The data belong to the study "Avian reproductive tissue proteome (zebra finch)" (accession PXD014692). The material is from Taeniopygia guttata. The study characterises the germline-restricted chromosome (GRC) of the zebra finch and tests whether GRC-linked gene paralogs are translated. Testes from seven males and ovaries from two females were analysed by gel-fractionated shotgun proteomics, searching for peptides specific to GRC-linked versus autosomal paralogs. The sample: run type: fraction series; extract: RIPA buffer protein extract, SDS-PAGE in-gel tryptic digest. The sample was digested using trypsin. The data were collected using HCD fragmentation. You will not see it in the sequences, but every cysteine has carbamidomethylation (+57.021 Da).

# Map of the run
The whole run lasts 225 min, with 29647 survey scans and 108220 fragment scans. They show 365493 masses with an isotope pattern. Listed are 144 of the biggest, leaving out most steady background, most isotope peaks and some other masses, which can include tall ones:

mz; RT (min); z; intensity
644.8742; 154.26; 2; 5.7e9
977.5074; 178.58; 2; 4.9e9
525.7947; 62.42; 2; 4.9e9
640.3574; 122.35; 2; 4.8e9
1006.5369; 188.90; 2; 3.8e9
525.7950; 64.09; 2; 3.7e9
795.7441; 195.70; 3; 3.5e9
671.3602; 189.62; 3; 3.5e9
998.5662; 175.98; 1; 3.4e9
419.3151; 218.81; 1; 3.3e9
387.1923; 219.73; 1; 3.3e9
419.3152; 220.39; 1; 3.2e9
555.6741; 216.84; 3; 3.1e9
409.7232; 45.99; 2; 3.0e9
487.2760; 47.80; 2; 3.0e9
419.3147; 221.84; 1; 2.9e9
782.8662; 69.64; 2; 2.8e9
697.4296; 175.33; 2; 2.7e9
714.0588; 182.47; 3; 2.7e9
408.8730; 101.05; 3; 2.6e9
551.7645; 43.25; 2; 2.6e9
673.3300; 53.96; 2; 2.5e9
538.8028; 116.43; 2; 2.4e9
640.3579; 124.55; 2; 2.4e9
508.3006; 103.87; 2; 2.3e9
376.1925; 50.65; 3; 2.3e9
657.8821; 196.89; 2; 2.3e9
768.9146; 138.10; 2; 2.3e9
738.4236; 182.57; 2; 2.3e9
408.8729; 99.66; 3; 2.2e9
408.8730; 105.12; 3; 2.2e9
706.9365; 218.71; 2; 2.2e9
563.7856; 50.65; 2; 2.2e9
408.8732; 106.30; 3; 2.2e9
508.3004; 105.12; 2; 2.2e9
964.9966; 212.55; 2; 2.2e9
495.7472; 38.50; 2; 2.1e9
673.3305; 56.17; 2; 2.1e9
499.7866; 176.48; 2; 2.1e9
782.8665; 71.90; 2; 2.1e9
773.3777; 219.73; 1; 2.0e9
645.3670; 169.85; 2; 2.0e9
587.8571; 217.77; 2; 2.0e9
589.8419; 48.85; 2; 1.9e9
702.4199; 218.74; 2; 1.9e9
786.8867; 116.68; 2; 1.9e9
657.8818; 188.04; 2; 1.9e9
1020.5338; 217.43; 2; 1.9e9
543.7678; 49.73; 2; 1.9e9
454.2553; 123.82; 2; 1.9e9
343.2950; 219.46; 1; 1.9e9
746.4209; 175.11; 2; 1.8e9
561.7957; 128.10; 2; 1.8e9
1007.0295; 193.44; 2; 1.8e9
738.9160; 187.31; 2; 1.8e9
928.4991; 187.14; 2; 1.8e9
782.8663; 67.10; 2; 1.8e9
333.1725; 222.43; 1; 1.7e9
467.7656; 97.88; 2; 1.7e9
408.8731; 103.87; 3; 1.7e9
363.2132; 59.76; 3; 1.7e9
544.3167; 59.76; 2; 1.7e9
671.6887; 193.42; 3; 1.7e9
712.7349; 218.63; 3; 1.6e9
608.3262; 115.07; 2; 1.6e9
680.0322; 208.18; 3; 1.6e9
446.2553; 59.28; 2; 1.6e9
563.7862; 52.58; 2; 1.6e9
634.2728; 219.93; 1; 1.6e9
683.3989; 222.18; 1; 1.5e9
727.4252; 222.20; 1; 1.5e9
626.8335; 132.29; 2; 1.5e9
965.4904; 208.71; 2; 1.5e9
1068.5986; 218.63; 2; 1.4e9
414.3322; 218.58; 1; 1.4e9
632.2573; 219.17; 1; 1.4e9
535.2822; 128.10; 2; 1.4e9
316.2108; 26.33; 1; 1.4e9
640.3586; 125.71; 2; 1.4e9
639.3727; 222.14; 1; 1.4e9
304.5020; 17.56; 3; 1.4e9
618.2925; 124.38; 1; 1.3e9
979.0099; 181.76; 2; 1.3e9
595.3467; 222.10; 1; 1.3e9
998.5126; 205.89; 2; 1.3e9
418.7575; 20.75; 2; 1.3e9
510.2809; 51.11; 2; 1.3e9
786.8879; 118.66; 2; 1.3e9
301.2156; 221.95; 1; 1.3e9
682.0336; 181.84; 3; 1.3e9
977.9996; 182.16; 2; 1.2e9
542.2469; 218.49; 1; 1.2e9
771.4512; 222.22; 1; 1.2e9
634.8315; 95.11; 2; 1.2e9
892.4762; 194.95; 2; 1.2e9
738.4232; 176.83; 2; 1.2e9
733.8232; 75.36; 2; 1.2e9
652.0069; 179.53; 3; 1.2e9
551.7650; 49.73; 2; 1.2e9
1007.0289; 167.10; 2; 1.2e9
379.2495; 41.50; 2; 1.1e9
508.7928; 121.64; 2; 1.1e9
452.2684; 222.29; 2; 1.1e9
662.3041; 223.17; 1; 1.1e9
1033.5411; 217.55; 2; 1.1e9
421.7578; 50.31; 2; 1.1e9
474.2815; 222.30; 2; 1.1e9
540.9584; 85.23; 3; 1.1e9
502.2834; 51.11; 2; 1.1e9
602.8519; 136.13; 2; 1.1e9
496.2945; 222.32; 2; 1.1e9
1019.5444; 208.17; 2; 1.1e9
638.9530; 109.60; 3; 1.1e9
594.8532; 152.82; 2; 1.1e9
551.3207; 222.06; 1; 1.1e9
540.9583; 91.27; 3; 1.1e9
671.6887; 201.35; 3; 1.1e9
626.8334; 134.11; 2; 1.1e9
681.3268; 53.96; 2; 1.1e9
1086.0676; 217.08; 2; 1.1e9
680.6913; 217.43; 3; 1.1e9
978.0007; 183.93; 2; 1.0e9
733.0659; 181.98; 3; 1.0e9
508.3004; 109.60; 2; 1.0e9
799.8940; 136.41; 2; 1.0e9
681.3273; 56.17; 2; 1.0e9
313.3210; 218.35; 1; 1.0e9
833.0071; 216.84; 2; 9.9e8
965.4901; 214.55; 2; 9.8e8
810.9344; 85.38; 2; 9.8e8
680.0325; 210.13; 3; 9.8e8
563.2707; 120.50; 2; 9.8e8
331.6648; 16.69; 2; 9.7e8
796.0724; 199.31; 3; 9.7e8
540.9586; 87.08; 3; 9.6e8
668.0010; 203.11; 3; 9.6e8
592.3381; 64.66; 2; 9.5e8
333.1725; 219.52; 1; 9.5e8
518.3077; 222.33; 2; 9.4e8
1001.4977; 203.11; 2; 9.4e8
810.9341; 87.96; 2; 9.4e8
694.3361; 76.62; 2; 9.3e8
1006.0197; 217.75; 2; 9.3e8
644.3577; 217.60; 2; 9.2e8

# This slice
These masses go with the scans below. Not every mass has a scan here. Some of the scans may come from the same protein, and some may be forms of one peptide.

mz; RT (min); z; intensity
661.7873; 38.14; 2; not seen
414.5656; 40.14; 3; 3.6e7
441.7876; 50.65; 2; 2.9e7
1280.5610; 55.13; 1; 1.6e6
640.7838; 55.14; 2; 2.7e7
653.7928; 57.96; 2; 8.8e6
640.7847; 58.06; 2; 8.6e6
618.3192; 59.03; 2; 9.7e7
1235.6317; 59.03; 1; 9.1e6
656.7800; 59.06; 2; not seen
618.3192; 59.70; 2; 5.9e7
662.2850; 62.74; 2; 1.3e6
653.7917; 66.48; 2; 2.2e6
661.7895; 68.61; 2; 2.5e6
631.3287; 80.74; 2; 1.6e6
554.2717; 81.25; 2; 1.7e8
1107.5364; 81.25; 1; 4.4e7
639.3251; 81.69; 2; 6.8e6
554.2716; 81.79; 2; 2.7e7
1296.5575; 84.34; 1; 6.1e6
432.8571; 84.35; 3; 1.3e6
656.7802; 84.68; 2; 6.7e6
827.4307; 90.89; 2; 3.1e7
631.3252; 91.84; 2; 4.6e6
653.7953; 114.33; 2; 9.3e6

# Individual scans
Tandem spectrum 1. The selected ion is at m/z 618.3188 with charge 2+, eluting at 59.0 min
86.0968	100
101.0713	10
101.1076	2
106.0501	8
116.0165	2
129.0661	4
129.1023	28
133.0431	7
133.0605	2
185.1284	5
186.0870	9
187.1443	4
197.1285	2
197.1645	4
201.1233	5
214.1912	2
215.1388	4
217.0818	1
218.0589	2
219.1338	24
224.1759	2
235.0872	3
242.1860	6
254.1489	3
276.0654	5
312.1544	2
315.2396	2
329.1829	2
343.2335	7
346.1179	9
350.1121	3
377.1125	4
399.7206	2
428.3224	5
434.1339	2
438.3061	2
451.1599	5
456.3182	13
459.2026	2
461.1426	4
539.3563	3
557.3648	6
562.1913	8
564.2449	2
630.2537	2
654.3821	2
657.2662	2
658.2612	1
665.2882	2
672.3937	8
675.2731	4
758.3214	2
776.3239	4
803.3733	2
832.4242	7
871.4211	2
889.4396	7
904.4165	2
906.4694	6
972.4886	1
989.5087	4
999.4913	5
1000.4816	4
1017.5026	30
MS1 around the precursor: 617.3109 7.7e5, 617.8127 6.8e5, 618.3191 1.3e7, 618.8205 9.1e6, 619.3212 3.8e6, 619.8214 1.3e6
Peak identities: 86.0968: imm. L/I, 101.0713: imm. Q, 101.1076: a1, 106.0501: y1, 133.0431: imm. C(cam), 186.0870: int GQ, 187.1443: int IT-CO, 197.1285: int IT-H2O, 201.1233: y2-H2O, 214.1912: a2, 215.1388: int IT, 217.0818: int TD, 218.0589: int CG, 219.1338: y2, 224.1759: b2-H2O, 242.1860: b2, 276.0654: int DC, 315.2396: a3, 329.1829: y3-H2O, 343.2335: b3, 346.1179: int CGQ, 377.1125: int TDC, 428.3224: a4, 434.1339: int TDCG, 438.3061: b4-H2O, 456.3182: b4, 459.2026: int CGQL, 461.1426: int DCGQ, 539.3563: b5-H2O, 557.3648: b5, 564.2449: y5, 654.3821: b6-H2O, 672.3937: b6, 832.4242: b7, 889.4396: b8, 989.5087: a9, 999.4913: b9-H2O, 1000.4816: b9-NH3, 1017.5026: b9
Best match: KITITDCGQLS - high, 99%
Protein: Peptidyl-prolyl cis-trans isomerase (PPIA, B5G3G8)

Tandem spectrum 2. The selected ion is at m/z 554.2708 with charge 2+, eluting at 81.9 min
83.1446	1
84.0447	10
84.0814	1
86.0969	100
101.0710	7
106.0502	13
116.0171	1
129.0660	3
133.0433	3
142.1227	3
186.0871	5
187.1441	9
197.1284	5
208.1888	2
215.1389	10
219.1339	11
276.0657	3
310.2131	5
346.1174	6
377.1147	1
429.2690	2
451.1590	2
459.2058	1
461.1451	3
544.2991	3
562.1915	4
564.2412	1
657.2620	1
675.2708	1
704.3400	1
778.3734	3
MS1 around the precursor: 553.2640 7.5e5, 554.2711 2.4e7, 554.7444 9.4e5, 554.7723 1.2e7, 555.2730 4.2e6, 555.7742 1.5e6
Against scan 1, this peptide measures about 128.10 Da lighter. Shared peaks include scan 1's y1, y2 and y5. Moved by the same mass: scan 1's b3 to 215.1389 (b2 here), b5 to 429.2690 (b4 here), b6 to 544.2991 (b5 here), b7 to 704.3400 (b6 here).
Peak identities: 84.0447: imm. Q-NH3, 86.0969: imm. L/I, 101.0710: imm. Q, 106.0502: y1, 133.0433: imm. C(cam), 186.0871: int GQ, 187.1441: a2, 197.1284: b2-H2O, 215.1389: b2, 219.1339: y2, 276.0657: int DC, 310.2131: b3-H2O, 346.1174: int CGQ, 377.1147: int TDC, 429.2690: b4, 461.1451: int DCGQ, 544.2991: b5, 564.2412: y5, 704.3400: b6
Best match: ITITDCGQLS - high, 99%
Protein: Peptidyl-prolyl cis-trans isomerase (PPIA, B5G3G8)

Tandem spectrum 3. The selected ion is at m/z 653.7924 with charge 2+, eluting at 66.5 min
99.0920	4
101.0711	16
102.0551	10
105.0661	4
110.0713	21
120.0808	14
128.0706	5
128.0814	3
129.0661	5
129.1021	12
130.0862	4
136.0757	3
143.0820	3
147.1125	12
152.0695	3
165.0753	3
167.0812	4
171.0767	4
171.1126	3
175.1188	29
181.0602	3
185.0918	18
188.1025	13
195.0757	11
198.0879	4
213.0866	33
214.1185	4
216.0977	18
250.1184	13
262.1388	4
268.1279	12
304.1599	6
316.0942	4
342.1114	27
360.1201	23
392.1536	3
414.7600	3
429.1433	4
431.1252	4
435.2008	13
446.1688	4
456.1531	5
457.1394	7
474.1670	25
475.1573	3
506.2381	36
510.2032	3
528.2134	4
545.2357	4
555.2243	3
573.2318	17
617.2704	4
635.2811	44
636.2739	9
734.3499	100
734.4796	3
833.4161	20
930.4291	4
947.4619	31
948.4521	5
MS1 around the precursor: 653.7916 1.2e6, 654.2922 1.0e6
Peak identities: 102.0551: imm. E, 128.0706: a1, 175.1188: y1, 185.0918: a2, 195.0757: b2-H2O, 213.0866: b2, 214.1185: int NV, 304.1599: y2, 342.1114: b3-H2O, 360.1201: b3, 435.2008: y3, 446.1688: a4, 456.1531: b4-H2O, 457.1394: b4-NH3, 474.1670: b4, 506.2381: y4, 545.2357: a5, 555.2243: b5-H2O, 573.2318: b5, 617.2704: y5-H2O, 635.2811: y5, 734.3499: y6, 833.4161: y7, 930.4291: y8-NH3, 947.4619: y8
Best match: [+26.0157]-EGM[+15.9949]NVVEAMER - fairly high, 85%; or another sequence or form - very low, 15%
Protein: Peptidyl-prolyl cis-trans isomerase (PPIA, B5G3G8)

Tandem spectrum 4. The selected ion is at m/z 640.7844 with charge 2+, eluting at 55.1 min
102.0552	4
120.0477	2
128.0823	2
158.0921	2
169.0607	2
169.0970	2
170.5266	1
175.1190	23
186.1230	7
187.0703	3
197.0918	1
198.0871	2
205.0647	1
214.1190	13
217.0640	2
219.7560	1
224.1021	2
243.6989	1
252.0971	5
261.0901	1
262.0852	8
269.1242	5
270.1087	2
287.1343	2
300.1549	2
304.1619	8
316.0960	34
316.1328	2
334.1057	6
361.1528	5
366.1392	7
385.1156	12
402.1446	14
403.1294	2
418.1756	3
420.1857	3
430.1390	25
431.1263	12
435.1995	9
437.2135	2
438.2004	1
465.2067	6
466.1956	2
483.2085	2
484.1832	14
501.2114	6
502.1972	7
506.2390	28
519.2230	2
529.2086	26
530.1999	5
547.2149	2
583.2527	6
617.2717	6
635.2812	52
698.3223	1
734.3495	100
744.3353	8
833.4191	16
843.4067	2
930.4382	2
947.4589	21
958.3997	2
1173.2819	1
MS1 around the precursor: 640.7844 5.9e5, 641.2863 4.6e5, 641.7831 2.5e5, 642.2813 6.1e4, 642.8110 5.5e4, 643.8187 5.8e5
Against scan 3, this peptide measures about 26.02 Da lighter. Shared peaks include scan 3's y1, y2, y3, y4, y5, y6, y7 and y8. Shifted by that mass: that scan's b2 to 187.0703, b3 to 334.1057, b5 to 547.2149.
Peak identities: 102.0552: a1, 158.0921: y1-NH3, 169.0607: b2-H2O, 175.1190: y1, 186.1230: int NV-CO, 187.0703: b2, 205.0647: int GM[+15.9949], 214.1190: int NV, 261.0901: int ME, 262.0852: int M[+15.9949]N, 270.1087: b3-CH4SO, 287.1343: y2-NH3, 300.1549: int VEA, 304.1619: y2, 316.0960: b3-H2O, 334.1057: b3, 361.1528: int M[+15.9949]NV, 418.1756: y3-NH3, 430.1390: b4-H2O, 431.1263: b4-NH3, 435.1995: y3, 506.2390: y4, 519.2230: a5, 529.2086: b5-H2O, 547.2149: b5, 617.2717: y5-H2O, 635.2812: y5, 734.3495: y6, 833.4191: y7, 930.4382: y8-NH3, 947.4589: y8
Best match: EGM[+15.9949]NVVEAMER - high, 99%
Protein: Peptidyl-prolyl cis-trans isomerase (PPIA, B5G3G8)

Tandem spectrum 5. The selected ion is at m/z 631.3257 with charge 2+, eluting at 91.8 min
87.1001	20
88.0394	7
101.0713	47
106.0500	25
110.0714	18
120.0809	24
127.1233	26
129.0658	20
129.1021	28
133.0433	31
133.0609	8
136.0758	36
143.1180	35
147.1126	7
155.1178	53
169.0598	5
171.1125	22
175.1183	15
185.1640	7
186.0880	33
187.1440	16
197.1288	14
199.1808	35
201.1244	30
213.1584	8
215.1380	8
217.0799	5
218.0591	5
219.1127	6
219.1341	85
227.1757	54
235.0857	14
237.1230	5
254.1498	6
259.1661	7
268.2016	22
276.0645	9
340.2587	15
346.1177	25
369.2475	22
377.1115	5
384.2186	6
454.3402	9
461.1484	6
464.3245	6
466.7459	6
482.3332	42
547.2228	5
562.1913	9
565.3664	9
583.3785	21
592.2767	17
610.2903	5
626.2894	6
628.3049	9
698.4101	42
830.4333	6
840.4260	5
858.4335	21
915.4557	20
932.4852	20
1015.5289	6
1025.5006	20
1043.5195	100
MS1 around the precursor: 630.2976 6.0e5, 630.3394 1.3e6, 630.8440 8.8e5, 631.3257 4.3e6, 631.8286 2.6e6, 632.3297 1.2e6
Relative to scan 1, the neutral mass is about 26.01 Da heavier. Shared peaks include scan 1's y1 and y2. Shifted by that mass: that scan's b2 to 268.2016, b3 to 369.2475, b4 to 482.3332, b5 to 583.3785, b6 to 698.4101.
Peak identities: 88.0394: y1-H2O, 101.0713: imm. Q, 106.0500: y1, 127.1233: a1, 133.0433: imm. C(cam), 155.1178: b1, 186.0880: int GQ, 187.1440: int IT-CO, 197.1288: int IT-H2O, 201.1244: y2-H2O, 215.1380: int IT, 217.0799: int TD, 218.0591: int CG, 219.1341: y2, 268.2016: b2, 276.0645: int DC, 346.1177: int CGQ, 369.2475: b3, 377.1115: int TDC, 454.3402: a4, 464.3245: b4-H2O, 482.3332: b4, 547.2228: y5-NH3, 565.3664: b5-H2O, 583.3785: b5, 698.4101: b6, 840.4260: b7-H2O, 858.4335: b7, 915.4557: b8, 1015.5289: a9, 1025.5006: b9-H2O, 1043.5195: b9
Best match: [+26.0157]-KITITDCGQLS - fairly high, 90%
Protein: Peptidyl-prolyl cis-trans isomerase (PPIA, B5G3G8)

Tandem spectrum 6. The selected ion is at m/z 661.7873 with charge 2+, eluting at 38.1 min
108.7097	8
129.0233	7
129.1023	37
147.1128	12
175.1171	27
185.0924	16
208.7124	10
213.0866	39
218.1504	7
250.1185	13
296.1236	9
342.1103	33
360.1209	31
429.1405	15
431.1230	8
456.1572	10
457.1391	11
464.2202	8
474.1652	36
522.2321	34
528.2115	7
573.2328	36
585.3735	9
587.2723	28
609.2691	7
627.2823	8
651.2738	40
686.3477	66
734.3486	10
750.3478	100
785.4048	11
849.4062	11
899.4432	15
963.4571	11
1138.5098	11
Relative to scan 3, the neutral mass is about 15.99 Da heavier. Recurring here: that scan's b3, b4, b5 and y1. Shifted by that mass: that scan's y4 to 522.2321, y5 to 651.2738, y6 to 750.3478, y7 to 849.4062, y8 to 963.4571.
Peak identities: 175.1171: y1, 342.1103: b3-H2O, 360.1209: b3, 456.1572: b4-H2O, 457.1391: b4-NH3, 474.1652: b4, 522.2321: y4, 573.2328: b5, 587.2723: y5-CH4SO, 651.2738: y5, 686.3477: y6-CH4SO, 750.3478: y6, 849.4062: y7, 963.4571: y8
Best match: [+42.0106]-EGMNVVEAM[+15.9949]ER - fairly high, 85%; or another sequence or form - very low, 15%
Protein: Peptidyl-prolyl cis-trans isomerase (PPIA, B5G3G8)

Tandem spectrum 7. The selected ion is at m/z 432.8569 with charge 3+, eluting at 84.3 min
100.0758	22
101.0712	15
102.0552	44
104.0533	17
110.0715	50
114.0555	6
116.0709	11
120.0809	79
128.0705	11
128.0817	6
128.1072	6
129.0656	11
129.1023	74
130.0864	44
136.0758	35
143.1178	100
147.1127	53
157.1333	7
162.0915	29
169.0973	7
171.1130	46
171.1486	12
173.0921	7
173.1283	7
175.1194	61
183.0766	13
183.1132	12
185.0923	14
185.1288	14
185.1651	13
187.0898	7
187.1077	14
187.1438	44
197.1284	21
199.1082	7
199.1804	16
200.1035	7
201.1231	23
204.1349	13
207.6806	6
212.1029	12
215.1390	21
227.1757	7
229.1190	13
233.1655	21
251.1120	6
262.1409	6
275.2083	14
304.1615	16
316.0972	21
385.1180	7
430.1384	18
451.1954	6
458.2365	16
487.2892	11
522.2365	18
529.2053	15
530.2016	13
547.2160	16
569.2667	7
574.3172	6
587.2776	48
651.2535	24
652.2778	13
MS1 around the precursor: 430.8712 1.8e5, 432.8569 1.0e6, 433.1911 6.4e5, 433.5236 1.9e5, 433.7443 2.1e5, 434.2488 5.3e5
Compared with scan 4, the neutral mass is about 15.99 Da heavier. Recurring here: scan 4's b5, y1 and y2. Moved by the same mass: that scan's y3 to 451.1954, y4 to 522.2365.
Peak identities: 102.0552: a1, 104.0533: imm. M, 175.1194: y1, 304.1615: y2, 316.0972: b3-H2O, 430.1384: b4-H2O, 451.1954: y3, 458.2365: y4-CH4SO, 522.2365: y4, 529.2053: b5-H2O, 530.2016: b5-NH3, 547.2160: b5, 587.2776: y5-CH4SO
Best match: EGM[+15.9949]NVVEAM[+15.9949]ER - high, 99%
Protein: Peptidyl-prolyl cis-trans isomerase (PPIA, B5G3G8)

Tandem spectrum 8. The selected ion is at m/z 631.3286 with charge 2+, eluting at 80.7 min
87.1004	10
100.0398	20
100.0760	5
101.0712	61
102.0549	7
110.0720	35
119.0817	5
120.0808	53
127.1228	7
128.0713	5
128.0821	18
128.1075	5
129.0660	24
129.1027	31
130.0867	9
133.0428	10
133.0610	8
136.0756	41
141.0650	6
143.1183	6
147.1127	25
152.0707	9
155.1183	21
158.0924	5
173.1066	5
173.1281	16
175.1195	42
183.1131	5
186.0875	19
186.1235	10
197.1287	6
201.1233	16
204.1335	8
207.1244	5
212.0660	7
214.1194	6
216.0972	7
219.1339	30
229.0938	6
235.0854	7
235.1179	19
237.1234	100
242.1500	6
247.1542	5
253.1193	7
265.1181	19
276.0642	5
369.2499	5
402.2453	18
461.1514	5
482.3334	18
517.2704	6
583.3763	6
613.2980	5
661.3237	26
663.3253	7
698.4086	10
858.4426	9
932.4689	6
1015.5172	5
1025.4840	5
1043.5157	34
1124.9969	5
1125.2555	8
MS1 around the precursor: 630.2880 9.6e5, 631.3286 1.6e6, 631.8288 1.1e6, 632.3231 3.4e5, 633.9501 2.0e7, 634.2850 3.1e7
The same precursor as scan 5, but 11 min earlier. Recurring here: scan 5's b1, b3, b4, b5, b6, b7, b9 and y2.
Peak identities: 101.0712: imm. Q, 127.1228: a1, 133.0428: imm. C(cam), 155.1183: b1, 201.1233: y2-H2O, 219.1339: y2, 369.2499: b3, 482.3334: b4, 583.3763: b5, 698.4086: b6, 858.4426: b7, 1043.5157: b9
Best match: [+26.0157]-KITITDCGQLS - medium, 80%; or another sequence or form - very low, 20%
Protein: Peptidyl-prolyl cis-trans isomerase (PPIA, B5G3G8), if the peptide is right

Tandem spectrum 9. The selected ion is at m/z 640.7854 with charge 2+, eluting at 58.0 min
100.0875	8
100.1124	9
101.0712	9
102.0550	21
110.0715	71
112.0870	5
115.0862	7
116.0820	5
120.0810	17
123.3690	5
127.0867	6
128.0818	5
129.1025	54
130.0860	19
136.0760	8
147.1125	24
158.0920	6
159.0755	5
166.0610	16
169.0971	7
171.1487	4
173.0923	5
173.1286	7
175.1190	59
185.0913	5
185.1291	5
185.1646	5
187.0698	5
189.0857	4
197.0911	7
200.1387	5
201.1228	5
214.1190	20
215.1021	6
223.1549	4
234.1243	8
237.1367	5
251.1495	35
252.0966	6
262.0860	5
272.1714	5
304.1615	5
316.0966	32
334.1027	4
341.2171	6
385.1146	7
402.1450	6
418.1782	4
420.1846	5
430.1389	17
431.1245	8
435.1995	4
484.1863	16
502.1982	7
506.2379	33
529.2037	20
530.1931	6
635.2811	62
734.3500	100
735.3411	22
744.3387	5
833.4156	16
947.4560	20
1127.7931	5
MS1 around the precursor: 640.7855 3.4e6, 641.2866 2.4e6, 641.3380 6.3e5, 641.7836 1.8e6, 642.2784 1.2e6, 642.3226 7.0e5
Same precursor as scan 4, but 3 min later. The peaks in common include scan 4's y1, y2, y3, y4, y5, y6, y7 and y8.
Peak identities: 102.0550: a1, 112.0870: imm. R-NH3, 158.0920: y1-NH3, 159.0755: a2, 175.1190: y1, 187.0698: b2, 214.1190: int NV, 262.0860: int M[+15.9949]N, 304.1615: y2, 316.0966: b3-H2O, 334.1027: b3, 418.1782: y3-NH3, 430.1389: b4-H2O, 431.1245: b4-NH3, 435.1995: y3, 506.2379: y4, 529.2037: b5-H2O, 530.1931: b5-NH3, 635.2811: y5, 734.3500: y6, 833.4156: y7, 947.4560: y8
Best match: EGM[+15.9949]NVVEAMER - high, 99%
Protein: Peptidyl-prolyl cis-trans isomerase (PPIA, B5G3G8)

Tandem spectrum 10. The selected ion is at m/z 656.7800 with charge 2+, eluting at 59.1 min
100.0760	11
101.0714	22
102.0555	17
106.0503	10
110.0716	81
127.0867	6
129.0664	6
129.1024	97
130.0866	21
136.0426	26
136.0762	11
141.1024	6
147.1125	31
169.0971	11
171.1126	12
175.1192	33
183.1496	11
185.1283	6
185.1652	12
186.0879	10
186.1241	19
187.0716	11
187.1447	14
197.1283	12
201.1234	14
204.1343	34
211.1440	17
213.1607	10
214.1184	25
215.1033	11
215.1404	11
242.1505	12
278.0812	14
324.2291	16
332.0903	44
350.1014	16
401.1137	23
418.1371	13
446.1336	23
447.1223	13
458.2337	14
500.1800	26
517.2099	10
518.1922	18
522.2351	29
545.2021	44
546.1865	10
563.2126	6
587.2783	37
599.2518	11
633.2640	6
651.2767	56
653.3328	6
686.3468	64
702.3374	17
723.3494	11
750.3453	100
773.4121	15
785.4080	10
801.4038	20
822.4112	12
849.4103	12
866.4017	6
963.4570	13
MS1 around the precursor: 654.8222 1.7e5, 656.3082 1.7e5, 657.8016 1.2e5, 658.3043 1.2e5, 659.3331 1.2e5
Relative to scan 7, this peptide measures about 16.00 Da heavier. Recurring here: scan 7's y1 and y4. Moved by the same mass: scan 7's b5 to 563.2126.
Peak identities: 102.0555: a1, 175.1192: y1, 187.0716: b2, 332.0903: b3-H2O, 350.1014: b3, 446.1336: b4-H2O, 447.1223: b4-NH3, 458.2337: y4-CH4SO, 522.2351: y4, 545.2021: b5-H2O, 546.1865: b5-NH3, 563.2126: b5, 587.2783: y5-CH4SO, 633.2640: y5-H2O, 651.2767: y5, 686.3468: y6-CH4SO, 750.3453: y6, 849.4103: y7, 963.4570: y8
Best match: EGM[+31.9898]NVVEAM[+15.9949]ER - fairly high, 90%
Protein: Peptidyl-prolyl cis-trans isomerase (PPIA, B5G3G8)

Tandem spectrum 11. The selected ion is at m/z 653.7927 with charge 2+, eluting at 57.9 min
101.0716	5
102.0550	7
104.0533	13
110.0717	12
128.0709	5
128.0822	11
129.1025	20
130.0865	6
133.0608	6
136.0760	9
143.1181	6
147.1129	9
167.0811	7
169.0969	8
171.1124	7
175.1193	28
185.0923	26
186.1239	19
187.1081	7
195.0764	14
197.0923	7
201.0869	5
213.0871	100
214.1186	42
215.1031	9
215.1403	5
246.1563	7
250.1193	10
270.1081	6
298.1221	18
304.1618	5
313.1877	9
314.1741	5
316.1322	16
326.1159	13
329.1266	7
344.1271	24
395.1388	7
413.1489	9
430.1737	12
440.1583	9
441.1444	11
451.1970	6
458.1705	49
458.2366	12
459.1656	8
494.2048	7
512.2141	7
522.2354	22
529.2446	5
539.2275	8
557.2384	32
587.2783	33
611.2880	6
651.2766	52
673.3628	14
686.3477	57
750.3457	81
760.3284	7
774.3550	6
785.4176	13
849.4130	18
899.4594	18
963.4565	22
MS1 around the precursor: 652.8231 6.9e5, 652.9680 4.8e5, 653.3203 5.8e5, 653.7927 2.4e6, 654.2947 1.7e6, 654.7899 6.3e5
Same precursor as scan 3, but 9 min earlier. A modification may sit on another residue here, which would move the fragments between the two sites. Recurring here: scan 3's b2, y1 and y2.
Peak identities: 102.0550: imm. E, 104.0533: imm. M, 128.0709: a1, 175.1193: y1, 185.0923: a2, 186.1239: int NV-CO, 195.0764: b2-H2O, 201.0869: int EA, 213.0871: b2, 214.1186: int NV, 304.1618: y2, 313.1877: int NVV, 316.1322: a3, 326.1159: b3-H2O, 344.1271: b3, 430.1737: a4, 440.1583: b4-H2O, 441.1444: b4-NH3, 451.1970: y3, 458.1705: b4, 458.2366: y4-CH4SO, 522.2354: y4, 529.2446: a5, 539.2275: b5-H2O, 557.2384: b5, 587.2783: y5-CH4SO, 651.2766: y5, 686.3477: y6-CH4SO, 750.3457: y6, 785.4176: y7-CH4SO, 849.4130: y7, 899.4594: y8-CH4SO, 963.4565: y8
Best match: [+26.0157]-EGMNVVEAM[+15.9949]ER - medium, 80%; or another sequence or form - very low, 20%
Protein: Peptidyl-prolyl cis-trans isomerase (PPIA, B5G3G8), if the peptide is right

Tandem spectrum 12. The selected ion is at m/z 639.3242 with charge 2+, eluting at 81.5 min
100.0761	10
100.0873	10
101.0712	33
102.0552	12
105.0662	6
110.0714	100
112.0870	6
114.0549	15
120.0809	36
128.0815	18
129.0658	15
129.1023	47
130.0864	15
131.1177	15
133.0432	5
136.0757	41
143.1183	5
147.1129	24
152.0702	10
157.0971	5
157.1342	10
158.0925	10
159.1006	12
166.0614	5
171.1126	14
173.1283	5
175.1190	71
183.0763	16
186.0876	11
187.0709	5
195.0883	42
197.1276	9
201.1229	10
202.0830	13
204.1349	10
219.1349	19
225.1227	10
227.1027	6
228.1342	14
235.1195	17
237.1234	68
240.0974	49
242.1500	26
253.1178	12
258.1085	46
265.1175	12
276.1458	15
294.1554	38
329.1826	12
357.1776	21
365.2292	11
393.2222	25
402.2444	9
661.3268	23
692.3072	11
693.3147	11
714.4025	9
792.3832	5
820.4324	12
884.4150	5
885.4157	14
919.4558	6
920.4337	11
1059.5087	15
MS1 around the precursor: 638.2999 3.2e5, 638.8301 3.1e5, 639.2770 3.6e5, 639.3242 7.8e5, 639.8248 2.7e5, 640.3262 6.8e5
Peak identities: -
Best match: unidentified

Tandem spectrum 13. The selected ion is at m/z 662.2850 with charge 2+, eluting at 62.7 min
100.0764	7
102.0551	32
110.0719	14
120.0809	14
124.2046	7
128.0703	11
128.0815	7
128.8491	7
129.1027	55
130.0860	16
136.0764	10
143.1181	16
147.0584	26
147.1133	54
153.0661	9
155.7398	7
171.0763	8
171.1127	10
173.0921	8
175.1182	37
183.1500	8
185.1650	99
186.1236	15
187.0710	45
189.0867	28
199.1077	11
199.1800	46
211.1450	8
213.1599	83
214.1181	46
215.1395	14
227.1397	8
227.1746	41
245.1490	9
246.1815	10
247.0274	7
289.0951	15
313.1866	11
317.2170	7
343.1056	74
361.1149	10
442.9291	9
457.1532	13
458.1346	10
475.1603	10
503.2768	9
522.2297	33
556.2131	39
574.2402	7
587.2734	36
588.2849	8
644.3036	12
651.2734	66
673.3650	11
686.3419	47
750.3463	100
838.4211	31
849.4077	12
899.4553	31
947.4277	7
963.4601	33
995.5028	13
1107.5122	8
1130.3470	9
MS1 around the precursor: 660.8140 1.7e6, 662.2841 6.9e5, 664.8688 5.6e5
Peak identities: -
Best match: no confident match

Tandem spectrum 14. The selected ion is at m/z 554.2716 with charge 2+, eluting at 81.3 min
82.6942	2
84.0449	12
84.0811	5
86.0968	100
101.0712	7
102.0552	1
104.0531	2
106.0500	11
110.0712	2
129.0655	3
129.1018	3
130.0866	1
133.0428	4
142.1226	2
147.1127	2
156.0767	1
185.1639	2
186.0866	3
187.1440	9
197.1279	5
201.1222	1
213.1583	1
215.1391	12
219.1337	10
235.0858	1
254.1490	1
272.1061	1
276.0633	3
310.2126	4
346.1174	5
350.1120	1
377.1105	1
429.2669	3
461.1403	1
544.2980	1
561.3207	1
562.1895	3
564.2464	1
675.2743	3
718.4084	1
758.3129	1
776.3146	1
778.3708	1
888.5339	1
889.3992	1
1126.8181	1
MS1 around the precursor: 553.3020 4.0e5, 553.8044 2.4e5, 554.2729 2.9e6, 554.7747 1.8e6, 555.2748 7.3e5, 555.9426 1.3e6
Same precursor as scan 2. The peaks in common include scan 2's b2, b4, b5, y1, y2 and y5.
Peak identities: 84.0449: imm. Q-NH3, 86.0968: imm. L/I, 101.0712: imm. Q, 106.0500: y1, 133.0428: imm. C(cam), 186.0866: int GQ, 187.1440: a2, 197.1279: b2-H2O, 201.1222: y2-H2O, 215.1391: b2, 219.1337: y2, 276.0633: int DC, 310.2126: b3-H2O, 346.1174: int CGQ, 377.1105: int TDC, 429.2669: b4, 544.2980: b5, 564.2464: y5
Best match: ITITDCGQLS - high, 98%
Protein: Peptidyl-prolyl cis-trans isomerase (PPIA, B5G3G8)

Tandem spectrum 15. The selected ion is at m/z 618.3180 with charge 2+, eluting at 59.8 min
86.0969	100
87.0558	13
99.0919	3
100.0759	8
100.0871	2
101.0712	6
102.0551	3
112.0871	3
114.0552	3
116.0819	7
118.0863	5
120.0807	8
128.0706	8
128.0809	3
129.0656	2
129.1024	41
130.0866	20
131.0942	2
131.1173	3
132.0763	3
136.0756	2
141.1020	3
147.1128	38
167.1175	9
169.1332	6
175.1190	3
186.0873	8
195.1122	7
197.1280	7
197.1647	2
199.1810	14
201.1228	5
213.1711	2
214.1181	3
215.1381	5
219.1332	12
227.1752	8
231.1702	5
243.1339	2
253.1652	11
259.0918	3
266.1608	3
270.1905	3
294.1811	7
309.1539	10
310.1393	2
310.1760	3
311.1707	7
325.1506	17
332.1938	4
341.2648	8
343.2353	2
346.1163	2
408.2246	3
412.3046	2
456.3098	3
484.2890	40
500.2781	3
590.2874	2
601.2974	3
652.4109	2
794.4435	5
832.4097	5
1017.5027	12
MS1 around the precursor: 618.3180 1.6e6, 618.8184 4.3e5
Same precursor as scan 1. Shared peaks include scan 1's b3, b4, b7, b9 and y2.
Peak identities: 86.0969: imm. L/I, 101.0712: imm. Q, 201.1228: y2-H2O, 219.1332: y2, 343.2353: b3, 346.1163: int CGQ, 456.3098: b4, 832.4097: b7, 1017.5027: b9
Best match: KITITDCGQLS - fairly high, 90%
Protein: Peptidyl-prolyl cis-trans isomerase (PPIA, B5G3G8)

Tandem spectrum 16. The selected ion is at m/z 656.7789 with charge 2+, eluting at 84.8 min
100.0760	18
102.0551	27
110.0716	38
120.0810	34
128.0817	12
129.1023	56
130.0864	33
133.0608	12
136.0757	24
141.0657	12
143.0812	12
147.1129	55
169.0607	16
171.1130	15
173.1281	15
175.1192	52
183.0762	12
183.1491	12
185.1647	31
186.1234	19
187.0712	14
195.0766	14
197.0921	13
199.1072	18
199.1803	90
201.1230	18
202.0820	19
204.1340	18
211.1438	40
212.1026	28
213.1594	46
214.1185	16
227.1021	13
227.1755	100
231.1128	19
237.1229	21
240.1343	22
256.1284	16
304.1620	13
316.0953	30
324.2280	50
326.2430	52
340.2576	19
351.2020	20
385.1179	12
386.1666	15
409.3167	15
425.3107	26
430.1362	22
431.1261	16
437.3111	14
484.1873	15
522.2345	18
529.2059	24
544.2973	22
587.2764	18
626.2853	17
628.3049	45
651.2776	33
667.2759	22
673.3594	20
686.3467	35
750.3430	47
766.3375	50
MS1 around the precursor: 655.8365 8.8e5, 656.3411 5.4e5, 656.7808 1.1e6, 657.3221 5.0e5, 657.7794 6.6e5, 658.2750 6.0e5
Compared with scan 9, the neutral mass is about 31.99 Da heavier. Shared peaks include scan 9's b2, y1 and y2. Shifted by that mass: that scan's y5 to 667.2759, y6 to 766.3375.
Peak identities: 102.0551: a1, 169.0607: b2-H2O, 175.1192: y1, 187.0712: b2, 304.1620: y2, 316.0953: b3-H2O, 430.1362: b4-H2O, 431.1261: b4-NH3, 529.2059: b5-H2O, 667.2759: y5, 766.3375: y6
Best match: EGM[+15.9949]NVVEAM[+31.9898]ER - fairly high, 85%; or another sequence or form - very low, 15%
Protein: Peptidyl-prolyl cis-trans isomerase (PPIA, B5G3G8)

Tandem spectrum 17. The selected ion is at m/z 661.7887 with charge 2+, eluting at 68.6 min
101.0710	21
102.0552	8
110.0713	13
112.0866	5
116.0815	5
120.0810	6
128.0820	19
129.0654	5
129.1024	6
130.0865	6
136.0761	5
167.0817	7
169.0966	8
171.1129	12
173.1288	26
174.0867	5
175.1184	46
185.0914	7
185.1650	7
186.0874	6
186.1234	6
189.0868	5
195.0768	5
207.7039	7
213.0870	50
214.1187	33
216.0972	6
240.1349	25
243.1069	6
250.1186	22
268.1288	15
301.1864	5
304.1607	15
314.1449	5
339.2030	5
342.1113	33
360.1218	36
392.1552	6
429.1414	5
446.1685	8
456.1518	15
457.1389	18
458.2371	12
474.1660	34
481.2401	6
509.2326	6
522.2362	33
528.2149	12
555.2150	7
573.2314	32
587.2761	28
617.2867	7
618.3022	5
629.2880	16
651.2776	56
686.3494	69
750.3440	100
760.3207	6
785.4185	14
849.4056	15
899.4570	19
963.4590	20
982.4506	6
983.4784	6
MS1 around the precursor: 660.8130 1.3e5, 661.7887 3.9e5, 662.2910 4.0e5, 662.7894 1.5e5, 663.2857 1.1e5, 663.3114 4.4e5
The same precursor as scan 6, but 30 min later. Shared peaks include scan 6's b4, b5, y1, y4, y5, y6, y7 and y8.
Peak identities: 102.0552: imm. E, 112.0866: imm. R-NH3, 175.1184: y1, 186.1234: int NV-CO, 214.1187: int NV, 304.1607: y2, 342.1113: b3-H2O, 360.1218: b3, 446.1685: a4, 456.1518: b4-H2O, 457.1389: b4-NH3, 458.2371: y4-CH4SO, 474.1660: b4, 522.2362: y4, 555.2150: b5-H2O, 573.2314: b5, 587.2761: y5-CH4SO, 651.2776: y5, 686.3494: y6-CH4SO, 750.3440: y6, 785.4185: y7-CH4SO, 849.4056: y7, 899.4570: y8-CH4SO, 963.4590: y8
Best match: [+42.0106]-EGMNVVEAM[+15.9949]ER - low, 55%; or another sequence or form - low, 45%
Protein: Peptidyl-prolyl cis-trans isomerase (PPIA, B5G3G8), if the peptide is right

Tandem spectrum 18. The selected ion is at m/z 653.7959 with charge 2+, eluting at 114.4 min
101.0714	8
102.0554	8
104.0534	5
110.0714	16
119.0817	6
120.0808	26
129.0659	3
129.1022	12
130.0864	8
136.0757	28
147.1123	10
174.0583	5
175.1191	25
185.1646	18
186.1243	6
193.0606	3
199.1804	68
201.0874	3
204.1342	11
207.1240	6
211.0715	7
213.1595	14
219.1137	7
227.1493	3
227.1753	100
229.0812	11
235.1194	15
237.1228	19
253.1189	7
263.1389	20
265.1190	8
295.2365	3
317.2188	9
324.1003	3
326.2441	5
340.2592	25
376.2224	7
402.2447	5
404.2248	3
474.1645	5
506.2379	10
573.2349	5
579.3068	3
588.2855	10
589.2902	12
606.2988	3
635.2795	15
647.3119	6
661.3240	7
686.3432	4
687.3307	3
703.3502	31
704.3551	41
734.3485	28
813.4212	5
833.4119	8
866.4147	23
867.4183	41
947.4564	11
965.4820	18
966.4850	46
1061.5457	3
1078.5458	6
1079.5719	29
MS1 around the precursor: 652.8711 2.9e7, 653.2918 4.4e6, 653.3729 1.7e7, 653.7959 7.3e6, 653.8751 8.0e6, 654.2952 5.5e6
Peak identities: 102.0554: imm. E, 104.0534: imm. M, 175.1191: y1, 201.0874: a2, 211.0715: b2-H2O, 229.0812: b2, 474.1645: b4, 506.2379: y4, 573.2349: b5, 635.2795: y5, 734.3485: y6, 833.4119: y7, 947.4564: y8
Best match: [+42.0106]-EGMNVVEAMER - low, 40%; or another sequence or form - low, 60%
Protein: Peptidyl-prolyl cis-trans isomerase (PPIA, B5G3G8), if the peptide is right

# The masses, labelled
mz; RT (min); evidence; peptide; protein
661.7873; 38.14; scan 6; [+42.0106]-EGMNVVEAM[+15.9949]ER; PPIA
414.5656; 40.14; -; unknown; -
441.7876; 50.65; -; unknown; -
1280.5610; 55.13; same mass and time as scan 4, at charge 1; EGM[+15.9949]NVVEAMER; PPIA
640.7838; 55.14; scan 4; EGM[+15.9949]NVVEAMER; PPIA
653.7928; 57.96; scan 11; [+26.0157]-EGMNVVEAM[+15.9949]ER (uncertain); PPIA, if the peptide is right
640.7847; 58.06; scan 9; EGM[+15.9949]NVVEAMER; PPIA
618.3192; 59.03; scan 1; KITITDCGQLS; PPIA
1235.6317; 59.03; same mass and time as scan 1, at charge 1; KITITDCGQLS; PPIA
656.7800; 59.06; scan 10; EGM[+31.9898]NVVEAM[+15.9949]ER; PPIA
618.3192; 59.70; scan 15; KITITDCGQLS; PPIA
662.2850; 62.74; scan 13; unknown; -
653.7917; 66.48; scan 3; [+26.0157]-EGM[+15.9949]NVVEAMER; PPIA
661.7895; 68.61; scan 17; [+42.0106]-EGMNVVEAM[+15.9949]ER (uncertain); PPIA, if the peptide is right
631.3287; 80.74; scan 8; [+26.0157]-KITITDCGQLS (uncertain); PPIA, if the peptide is right
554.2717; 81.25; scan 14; ITITDCGQLS; PPIA
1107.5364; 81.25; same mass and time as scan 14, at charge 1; ITITDCGQLS; PPIA
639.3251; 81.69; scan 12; unknown; -
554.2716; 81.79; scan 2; ITITDCGQLS; PPIA
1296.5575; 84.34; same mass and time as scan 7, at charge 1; EGM[+15.9949]NVVEAM[+15.9949]ER; PPIA
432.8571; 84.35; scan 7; EGM[+15.9949]NVVEAM[+15.9949]ER; PPIA
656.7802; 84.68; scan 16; EGM[+15.9949]NVVEAM[+31.9898]ER; PPIA
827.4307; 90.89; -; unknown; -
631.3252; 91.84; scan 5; [+26.0157]-KITITDCGQLS; PPIA
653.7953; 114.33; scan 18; [+42.0106]-EGMNVVEAMER (only a guess); PPIA, if the peptide is right

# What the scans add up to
- Scans 1, 2, 3, 4, 5, 6, 7, 9, 10, 14, 15 and 16: 3 peptides of Peptidyl-prolyl cis-trans isomerase (PPIA, B5G3G8). These scans cover residues 152-162 and 173-183 of its 183 residues. Scans 8, 11, 17 and 18 may belong here too.